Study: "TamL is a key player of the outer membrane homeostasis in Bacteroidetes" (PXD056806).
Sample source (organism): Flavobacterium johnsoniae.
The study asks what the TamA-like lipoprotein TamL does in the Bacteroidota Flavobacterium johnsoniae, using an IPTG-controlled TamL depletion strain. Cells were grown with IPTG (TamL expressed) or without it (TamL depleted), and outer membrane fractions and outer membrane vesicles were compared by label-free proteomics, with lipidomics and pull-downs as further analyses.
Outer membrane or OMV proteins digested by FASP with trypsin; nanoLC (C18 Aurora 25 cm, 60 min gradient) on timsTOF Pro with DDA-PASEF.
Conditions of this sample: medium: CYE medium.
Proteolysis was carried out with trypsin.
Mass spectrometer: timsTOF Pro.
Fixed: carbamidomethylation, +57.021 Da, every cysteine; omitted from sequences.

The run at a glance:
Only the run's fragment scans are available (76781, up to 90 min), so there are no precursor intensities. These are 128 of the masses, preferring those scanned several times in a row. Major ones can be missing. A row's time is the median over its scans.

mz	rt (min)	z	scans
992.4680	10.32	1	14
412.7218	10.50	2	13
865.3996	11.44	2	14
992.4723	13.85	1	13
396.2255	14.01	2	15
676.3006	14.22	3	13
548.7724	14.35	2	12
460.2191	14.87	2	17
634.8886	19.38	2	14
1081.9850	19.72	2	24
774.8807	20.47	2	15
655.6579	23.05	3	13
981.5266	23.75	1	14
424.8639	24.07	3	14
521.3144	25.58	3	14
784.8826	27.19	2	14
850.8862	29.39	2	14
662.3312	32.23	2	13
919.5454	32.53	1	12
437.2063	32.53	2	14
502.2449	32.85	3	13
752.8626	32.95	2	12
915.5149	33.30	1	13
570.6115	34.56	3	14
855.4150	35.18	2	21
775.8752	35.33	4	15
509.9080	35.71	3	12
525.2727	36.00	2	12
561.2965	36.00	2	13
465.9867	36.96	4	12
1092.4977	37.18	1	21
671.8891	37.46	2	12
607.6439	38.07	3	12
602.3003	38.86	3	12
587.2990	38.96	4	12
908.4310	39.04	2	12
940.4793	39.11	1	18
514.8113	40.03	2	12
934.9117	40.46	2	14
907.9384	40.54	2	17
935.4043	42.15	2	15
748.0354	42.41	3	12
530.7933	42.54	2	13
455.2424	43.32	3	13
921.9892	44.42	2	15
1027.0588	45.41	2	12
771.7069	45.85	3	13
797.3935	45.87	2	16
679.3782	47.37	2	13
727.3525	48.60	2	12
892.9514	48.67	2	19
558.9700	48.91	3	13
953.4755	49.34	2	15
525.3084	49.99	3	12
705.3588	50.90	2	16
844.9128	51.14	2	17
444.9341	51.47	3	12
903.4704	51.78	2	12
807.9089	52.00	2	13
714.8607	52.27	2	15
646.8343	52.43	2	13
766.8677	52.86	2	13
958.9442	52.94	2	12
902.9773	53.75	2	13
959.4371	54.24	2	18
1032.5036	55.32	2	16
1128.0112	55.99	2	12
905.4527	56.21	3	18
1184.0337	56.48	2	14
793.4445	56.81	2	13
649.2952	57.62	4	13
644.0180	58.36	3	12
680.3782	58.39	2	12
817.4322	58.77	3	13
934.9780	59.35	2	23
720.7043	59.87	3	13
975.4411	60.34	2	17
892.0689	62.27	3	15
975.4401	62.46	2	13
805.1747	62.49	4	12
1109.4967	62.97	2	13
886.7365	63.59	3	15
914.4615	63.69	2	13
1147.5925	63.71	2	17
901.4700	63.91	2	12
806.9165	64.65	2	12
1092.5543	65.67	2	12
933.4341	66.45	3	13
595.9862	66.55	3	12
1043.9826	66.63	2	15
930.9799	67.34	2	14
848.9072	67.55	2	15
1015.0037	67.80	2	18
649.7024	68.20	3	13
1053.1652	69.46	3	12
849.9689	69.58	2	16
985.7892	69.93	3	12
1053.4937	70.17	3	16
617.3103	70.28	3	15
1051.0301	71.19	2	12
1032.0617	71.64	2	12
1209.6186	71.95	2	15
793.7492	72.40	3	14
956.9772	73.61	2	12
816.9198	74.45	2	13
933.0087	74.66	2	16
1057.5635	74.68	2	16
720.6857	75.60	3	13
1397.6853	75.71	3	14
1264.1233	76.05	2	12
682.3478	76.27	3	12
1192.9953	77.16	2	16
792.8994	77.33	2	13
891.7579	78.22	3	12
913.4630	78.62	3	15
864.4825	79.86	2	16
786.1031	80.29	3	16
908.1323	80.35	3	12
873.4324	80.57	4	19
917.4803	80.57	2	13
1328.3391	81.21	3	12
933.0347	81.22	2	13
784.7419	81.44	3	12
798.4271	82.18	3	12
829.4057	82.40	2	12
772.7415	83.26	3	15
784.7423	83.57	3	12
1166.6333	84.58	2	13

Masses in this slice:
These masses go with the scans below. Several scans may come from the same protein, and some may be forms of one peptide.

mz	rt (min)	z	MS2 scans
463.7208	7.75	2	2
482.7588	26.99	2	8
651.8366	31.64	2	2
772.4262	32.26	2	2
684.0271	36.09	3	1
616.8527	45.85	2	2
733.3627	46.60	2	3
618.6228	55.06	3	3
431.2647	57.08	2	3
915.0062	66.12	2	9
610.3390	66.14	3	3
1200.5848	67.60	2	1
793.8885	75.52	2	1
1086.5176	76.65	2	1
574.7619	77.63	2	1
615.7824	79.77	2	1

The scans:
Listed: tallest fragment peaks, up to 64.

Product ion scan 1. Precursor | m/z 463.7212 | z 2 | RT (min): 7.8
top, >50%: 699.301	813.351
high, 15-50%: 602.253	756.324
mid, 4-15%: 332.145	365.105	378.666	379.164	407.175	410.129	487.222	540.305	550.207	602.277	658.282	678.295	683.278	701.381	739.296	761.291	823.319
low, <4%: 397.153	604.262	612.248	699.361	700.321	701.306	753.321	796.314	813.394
Leading candidate: LGGPDN[-17.0265]GGTR
Reliability: moderate, 70%
Annotated peaks: y8^2+ 378.666, y9^2+ 407.175, y5 487.222, y6 602.253, y7 699.301, y8-17 739.296, y8 756.324, y9-17 796.314, y9 813.351

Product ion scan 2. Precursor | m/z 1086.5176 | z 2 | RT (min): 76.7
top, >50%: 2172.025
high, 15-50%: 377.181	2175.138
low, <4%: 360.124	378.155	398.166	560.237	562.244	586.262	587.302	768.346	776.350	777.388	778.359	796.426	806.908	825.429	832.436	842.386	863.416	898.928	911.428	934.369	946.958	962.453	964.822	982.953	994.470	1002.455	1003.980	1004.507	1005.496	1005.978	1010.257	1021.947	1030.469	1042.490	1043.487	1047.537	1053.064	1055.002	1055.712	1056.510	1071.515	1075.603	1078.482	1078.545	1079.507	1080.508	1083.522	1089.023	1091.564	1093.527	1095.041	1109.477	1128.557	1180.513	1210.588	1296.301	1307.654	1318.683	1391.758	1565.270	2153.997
Leading candidate: LGGPDNGGTRVWWDVNAPNF
Reliability: strong, 90%
Annotated peaks: y3 377.181, y7 776.350, b18^2+ 946.958, y8 962.453, b19^2+ 1003.980, b12 1210.588, precursor 2172.025

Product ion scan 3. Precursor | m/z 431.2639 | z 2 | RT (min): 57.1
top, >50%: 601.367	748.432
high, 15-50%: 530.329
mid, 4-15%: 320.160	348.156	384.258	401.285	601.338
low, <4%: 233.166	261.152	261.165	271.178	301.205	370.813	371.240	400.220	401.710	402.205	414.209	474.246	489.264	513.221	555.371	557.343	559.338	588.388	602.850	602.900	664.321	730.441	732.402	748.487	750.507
Leading candidate: IFAEIIR
Reliability: very strong, 98%
Annotated peaks: a2 233.166, b2 261.165, y2-17 271.178, FAE internal 348.156, y3-17 384.258, y3 401.285, y4 530.329, y5 601.367, y6 748.432

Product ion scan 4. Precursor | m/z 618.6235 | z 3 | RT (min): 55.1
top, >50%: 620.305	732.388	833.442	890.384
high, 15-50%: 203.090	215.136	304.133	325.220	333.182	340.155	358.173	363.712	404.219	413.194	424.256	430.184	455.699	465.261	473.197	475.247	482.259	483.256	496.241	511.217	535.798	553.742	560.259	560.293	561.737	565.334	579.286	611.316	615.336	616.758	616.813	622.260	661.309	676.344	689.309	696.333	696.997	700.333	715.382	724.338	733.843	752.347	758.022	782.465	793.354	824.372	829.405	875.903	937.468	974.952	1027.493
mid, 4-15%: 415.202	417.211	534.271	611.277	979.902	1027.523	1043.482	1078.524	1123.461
Leading candidate: HFQFESNMTLSGAAADK
Reliability: very strong, 99%
Annotated peaks: y3 333.182, y4 404.219, b3 413.194, y5 475.247, b8^2+ 511.217, b4 560.259, b9^2+ 561.737, a5 661.309, b5 689.309, y8 732.388, b14-18^2+ 752.347, y9 833.442, b7 890.384, y11 1078.524

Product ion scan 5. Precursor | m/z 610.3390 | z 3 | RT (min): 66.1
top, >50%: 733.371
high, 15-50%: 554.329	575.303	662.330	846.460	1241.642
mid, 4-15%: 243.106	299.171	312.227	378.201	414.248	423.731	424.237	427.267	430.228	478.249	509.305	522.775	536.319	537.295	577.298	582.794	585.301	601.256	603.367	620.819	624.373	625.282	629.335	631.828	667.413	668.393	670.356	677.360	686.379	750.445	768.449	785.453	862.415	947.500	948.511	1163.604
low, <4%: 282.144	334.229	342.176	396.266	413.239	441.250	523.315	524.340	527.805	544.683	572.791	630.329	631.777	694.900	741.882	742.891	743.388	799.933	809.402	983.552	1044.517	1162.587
Leading candidate: GGQVVLLTNTLASPTTEK
Reliability: very strong, 99%
Annotated peaks: b3 243.106, VVL internal 312.227, b4 342.176, y8^2+ 423.731, y8^2+ iso1 424.237, LTNT internal 430.228, b5 441.250, y4 478.249, b6-18 536.319, b6-17 537.295, b6 554.329, y11-18^2+ 572.791, y5 575.303, y12-18^2+ 629.335, y6 662.330, b7 667.413, y13-17^2+ 686.379, y7 733.371, b8-18 750.445, b8 768.449, y8 846.460, y9 947.500, b10 983.552, y10-17 1044.517, y11 1162.587

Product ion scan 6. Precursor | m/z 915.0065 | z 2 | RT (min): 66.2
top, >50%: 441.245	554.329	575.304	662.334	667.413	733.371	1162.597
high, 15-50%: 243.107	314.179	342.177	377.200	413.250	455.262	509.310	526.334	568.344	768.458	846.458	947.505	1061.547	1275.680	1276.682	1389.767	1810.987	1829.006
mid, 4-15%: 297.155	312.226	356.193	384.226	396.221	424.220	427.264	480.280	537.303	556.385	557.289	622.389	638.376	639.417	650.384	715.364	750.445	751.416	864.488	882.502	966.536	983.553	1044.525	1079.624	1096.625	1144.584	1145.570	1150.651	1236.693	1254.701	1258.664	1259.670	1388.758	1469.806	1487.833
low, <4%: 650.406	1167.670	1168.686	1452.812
Same neutral mass as scan 5, at another charge and at about the same time. Recurring here: that scan's b8, b10, y5, y6, y7, y8, y9 and y11.
Leading candidate: GGQVVLLTNTLASPTTEK
Reliability: very strong, 99%
Annotated peaks: b3 243.107, VVL internal 312.226, a4 314.179, b4 342.177, y3 377.200, GQVV internal 384.226, a5 413.250, b5-17 424.220, b5 441.245, a6 526.334, b6-17 537.303, b6 554.329, y5-18 557.289, y5 575.304, a7 639.417, b7-17 650.384, y6 662.334, b7 667.413, y7-18 715.364, y7 733.371, b8-18 750.445, b8 768.458, y8 846.458, b9-18 864.488, b9 882.502, y9 947.505, b10-17 966.536, b10 983.553, y10-17 1044.525, y10 1061.547, b11 1096.625, y11-18 1144.584, y11-17 1145.570, b12-17 1150.651, y11 1162.597, b12 1167.670, b13-18 1236.693, b13 1254.701, y12-17 1258.664, y12-17 iso1 1259.670, y12 1275.680, y12 iso1 1276.682, y13 1388.758, b15 1452.812, y14-18 1469.806, y14 1487.833, precursor 1829.006

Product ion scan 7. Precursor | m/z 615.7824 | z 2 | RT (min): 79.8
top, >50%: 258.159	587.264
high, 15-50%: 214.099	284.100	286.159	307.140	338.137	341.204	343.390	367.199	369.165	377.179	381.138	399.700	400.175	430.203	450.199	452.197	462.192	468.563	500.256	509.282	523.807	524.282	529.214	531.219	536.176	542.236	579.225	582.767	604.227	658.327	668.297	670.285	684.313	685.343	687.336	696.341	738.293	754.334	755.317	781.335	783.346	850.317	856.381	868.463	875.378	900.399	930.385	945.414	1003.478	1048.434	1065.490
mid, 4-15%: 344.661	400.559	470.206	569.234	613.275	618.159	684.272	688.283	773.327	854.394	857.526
Leading candidate: VWWDVN[-17.0265]APNF
Reliability: weak, 50%
Annotated peaks: a2 258.159, b2 286.159, y3 377.179, b4 587.264, b6 783.346, b7 854.394, y8 945.414, b9-17 1048.434, b9 1065.490

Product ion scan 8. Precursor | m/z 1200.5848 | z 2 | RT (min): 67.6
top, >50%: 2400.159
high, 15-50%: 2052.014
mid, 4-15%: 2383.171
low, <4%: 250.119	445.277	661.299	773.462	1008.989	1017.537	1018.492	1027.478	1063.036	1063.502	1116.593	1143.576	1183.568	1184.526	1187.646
Leading candidate: NYAPNTGFFNSANTQTNLQLGK
Reliability: strong, 90%
Annotated peaks: a2 250.119, y4 445.277, b6 661.299, y7 773.462, y10 1116.593, y21^2+ 1143.576, y11 1187.646, y19 2052.014, precursor 2400.159

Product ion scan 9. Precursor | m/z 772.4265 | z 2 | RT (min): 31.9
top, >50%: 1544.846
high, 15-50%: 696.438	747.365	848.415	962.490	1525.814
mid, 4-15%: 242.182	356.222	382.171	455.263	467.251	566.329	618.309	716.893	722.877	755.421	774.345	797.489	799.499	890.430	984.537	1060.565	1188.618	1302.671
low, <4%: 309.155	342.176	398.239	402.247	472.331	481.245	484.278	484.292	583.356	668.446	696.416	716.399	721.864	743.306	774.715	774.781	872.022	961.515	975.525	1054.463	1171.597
Leading candidate: LKNQVITETDLNR
Reliability: very strong, 99%
Annotated peaks: b2 242.182, NQV internal 342.176, y3 402.247, b8-17^2+ 455.263, y8^2+ 481.245, b4 484.292, b5-17 566.329, b5 583.356, y5 618.309, a6 668.446, b6 696.438, y6 747.365, b7 797.489, y7 848.415, y9 1060.565, y10-17 1171.597, y10 1188.618, y11 1302.671

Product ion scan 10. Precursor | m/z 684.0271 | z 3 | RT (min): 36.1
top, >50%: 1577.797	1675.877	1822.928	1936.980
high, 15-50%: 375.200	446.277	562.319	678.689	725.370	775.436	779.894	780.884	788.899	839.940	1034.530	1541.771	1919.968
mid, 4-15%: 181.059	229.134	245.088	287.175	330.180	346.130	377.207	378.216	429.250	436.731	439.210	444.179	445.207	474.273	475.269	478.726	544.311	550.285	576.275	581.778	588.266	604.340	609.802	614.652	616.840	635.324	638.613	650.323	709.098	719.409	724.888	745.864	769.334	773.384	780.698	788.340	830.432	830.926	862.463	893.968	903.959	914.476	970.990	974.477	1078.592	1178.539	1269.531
Leading candidate: INFVQSEKAGNSGGVATGVSK
Reliability: strong, 90%
Annotated peaks: b3 375.200, a4 446.277, b4 474.273, y6-18 544.311, y6 562.319, y14^2+ 616.840, y9 775.436, y17-18^2+ 779.894, y17^2+ 788.899, b17^2+ 830.926, y10 862.463, b16-18 1541.771, y18 1675.877, y19 1822.928, y20-17 1919.968, y20 1936.980

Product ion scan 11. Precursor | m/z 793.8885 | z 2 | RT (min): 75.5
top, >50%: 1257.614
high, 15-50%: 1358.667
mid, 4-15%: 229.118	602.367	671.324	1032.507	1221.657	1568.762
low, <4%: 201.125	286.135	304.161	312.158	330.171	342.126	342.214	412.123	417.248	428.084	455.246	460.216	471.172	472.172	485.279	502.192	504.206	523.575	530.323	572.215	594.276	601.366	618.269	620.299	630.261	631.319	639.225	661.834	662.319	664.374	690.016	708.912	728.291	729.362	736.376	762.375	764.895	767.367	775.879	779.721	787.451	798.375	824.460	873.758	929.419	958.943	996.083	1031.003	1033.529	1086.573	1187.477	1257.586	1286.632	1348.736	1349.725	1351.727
Leading candidate: DLTPEDEWALLER
Reliability: very strong, 99%
Annotated peaks: a2 201.125, b2 229.118, y2 304.161, b3-18 312.158, b3 330.171, y3 417.248, PEDE internal 471.172, DEWA internal 502.192, y4 530.323, y5 601.366, y10-18^2+ 620.299, y11-17^2+ 671.324, PEDEWA internal 728.291, y12^2+ 736.376, y6 787.451, y10 1257.614, y11 1358.667

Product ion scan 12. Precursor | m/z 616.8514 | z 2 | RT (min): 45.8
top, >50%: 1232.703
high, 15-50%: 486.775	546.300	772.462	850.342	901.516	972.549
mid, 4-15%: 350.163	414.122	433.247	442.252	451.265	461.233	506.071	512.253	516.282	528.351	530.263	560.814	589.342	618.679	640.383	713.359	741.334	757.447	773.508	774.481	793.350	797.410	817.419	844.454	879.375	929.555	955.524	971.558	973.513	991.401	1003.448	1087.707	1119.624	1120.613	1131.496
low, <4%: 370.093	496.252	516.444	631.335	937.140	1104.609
Relative to scan 3, the neutral mass is about 371.18 Da heavier. Shifted by that mass: scan 3's y3 to 772.462 (y6 here), y4 to 901.516 (y7 here), y5 to 972.549 (y8 here), y6 to 1119.624 (y9 here).
Leading candidate: IFAEIIRQDK
Reliability: very strong, 99%
Annotated peaks: a4 433.247, y7-18^2+ 442.252, y7^2+ 451.265, b4 461.233, y8^2+ 486.775, y4 546.300, y6 772.462, y7 901.516, y8-17 955.524, b8 971.558, y8 972.549, y9 1119.624, precursor 1232.703

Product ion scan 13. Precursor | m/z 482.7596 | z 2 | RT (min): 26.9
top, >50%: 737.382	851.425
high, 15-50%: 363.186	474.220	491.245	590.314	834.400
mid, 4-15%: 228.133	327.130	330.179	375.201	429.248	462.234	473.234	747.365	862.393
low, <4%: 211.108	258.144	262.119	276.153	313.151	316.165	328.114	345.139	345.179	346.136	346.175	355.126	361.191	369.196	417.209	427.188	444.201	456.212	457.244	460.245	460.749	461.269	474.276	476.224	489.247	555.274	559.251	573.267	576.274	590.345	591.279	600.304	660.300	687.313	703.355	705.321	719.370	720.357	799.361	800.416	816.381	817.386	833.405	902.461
Against scan 10, the neutral mass is about 1085.55 Da lighter. Shared peaks include scan 10's b3. Moved by the same mass: scan 10's y18 to 590.314 (y5 here), y19 to 737.382 (y6 here), y20 to 851.425 (y7 here).
Leading candidate: INFVQSEK
Reliability: very strong, 99%
Annotated peaks: b2-17 211.108, b2 228.133, y2-18 258.144, NF internal 262.119, y2 276.153, QSE-18 internal 327.130, QSE internal 345.139, y3-18 345.179, y3 363.186, y6^2+ 369.196, b3 375.201, y7-18^2+ 417.209, b4-17 457.244, FVQS internal 462.234, y4-18 473.234, y4-17 474.220, NFVQ internal 489.247, y4 491.245, y5 590.314, y6-18 719.370, y6-17 720.357, y6 737.382, y7-18 833.405, y7-17 834.400, y7 851.425

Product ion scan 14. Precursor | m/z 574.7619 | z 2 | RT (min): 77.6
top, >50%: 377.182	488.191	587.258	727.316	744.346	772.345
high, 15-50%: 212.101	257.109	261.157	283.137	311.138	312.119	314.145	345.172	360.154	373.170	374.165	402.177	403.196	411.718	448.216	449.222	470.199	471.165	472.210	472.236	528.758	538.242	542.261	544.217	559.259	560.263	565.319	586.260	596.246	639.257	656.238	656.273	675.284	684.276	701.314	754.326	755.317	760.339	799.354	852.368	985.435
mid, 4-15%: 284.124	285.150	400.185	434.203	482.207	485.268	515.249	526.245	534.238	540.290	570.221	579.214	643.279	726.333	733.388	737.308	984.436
Leading candidate: WWDVNAPNF
Reliability: very strong, 98%
Annotated peaks: a2 345.172, y3-17 360.154, b2 373.170, y3 377.182, DVNA internal 400.185, y4 448.216, b3 488.191, b4 587.258, b5-17 684.276, b5 701.314, a6 744.346, b6-18 754.326, b6-17 755.317, b6 772.345, b7-17 852.368

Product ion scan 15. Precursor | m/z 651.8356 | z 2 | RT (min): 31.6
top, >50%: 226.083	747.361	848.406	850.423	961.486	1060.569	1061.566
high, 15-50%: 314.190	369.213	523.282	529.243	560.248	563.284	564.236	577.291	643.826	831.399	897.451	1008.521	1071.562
Against scan 9, this peptide measures about 241.18 Da lighter. Recurring here: scan 9's y6, y7 and y9.
Leading candidate: NQVITETDLNR
Reliability: strong, 90%
Annotated peaks: b2-17 226.083, y6 747.361, y7-17 831.399, y7 848.406, y8 961.486, y9 1060.569

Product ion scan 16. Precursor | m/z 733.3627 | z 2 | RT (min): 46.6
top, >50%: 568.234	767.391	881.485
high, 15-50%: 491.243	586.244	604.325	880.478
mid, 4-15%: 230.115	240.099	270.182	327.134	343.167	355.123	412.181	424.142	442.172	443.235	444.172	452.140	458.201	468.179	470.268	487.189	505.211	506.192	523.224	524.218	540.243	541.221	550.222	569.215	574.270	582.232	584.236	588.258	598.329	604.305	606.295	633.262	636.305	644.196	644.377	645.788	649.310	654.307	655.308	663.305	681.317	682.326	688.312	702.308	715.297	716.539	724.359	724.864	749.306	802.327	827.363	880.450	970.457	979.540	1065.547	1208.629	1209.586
Leading candidate: EQDNVLYIDGTAK
Reliability: very strong, 99%
Annotated peaks: a2 230.115, b2-18 240.099, b3-18 355.123, y5 491.243, b5-18 568.234, b5-17 569.215, b5 586.244, y6 604.325, b6-18 681.317, precursor-18^2+ 724.359, y7 767.391, y8 880.478, y9 979.540

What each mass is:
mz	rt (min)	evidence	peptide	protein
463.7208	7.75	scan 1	LGGPDN[-17.0265]GGTR (uncertain)	RagB/SusD domain protein (A5FB66), if the peptide is right
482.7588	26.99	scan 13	INFVQSEK	RagB/SusD domain protein (A5FB66)
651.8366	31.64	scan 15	NQVITETDLNR	Outer membrane efflux protein (A5FBD6)
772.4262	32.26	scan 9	LKNQVITETDLNR	Outer membrane efflux protein (A5FBD6)
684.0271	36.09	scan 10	INFVQSEKAGNSGGVATGVSK	RagB/SusD domain protein (A5FB66)
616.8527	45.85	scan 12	IFAEIIRQDK	Homospermidine synthase (Spermidine-specific) (A0A1M5UYE9)
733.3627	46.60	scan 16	EQDNVLYIDGTAK	Peptidoglycan-binding LysM (A5FB92)
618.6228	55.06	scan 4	HFQFESNMTLSGAAADK	4Fe-4S ferredoxin, iron-sulfur binding domain protein (A5FJF2)
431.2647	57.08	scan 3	IFAEIIR	Homospermidine synthase (Spermidine-specific) (A0A1M5UYE9)
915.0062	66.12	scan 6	GGQVVLLTNTLASPTTEK	4Fe-4S ferredoxin, iron-sulfur binding domain protein (A5FJF2)
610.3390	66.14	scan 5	GGQVVLLTNTLASPTTEK	4Fe-4S ferredoxin, iron-sulfur binding domain protein (A5FJF2)
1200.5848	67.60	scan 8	NYAPNTGFFNSANTQTNLQLGK	Outer membrane efflux protein (A5FBD6)
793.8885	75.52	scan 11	DLTPEDEWALLER	Homospermidine synthase (Spermidine-specific) (A0A1M5UYE9)
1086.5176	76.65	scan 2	LGGPDNGGTRVWWDVNAPNF	RagB/SusD domain protein (A5FB66)
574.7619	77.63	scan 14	WWDVNAPNF	RagB/SusD domain protein (A5FB66)
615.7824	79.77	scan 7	VWWDVN[-17.0265]APNF (only a guess)	RagB/SusD domain protein (A5FB66), if the peptide is right

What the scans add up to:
- Scans 2, 10, 13 and 14: 4 peptides of RagB/SusD domain protein (Fjoh_4558, A5FB66). These scans cover residues 486-526 of its 526 residues. Scans 1 and 7 may belong here too.
- Scans 3, 11 and 12: 3 peptides of Homospermidine synthase (Spermidine-specific) (SAMN05444388_11543, A0A1M5UYE9). These scans cover residues 54-63 and 95-107 of its 322 residues.
- Scans 4, 5 and 6: 2 peptides of 4Fe-4S ferredoxin, iron-sulfur binding domain protein (Fjoh_1635, A5FJF2). These scans cover residues 179-196 and 279-295 of its 1019 residues.
- Scans 8, 9 and 15: 3 peptides of Outer membrane efflux protein (Fjoh_4485, A5FBD6). These scans cover residues 78-99 and 171-183 of its 417 residues.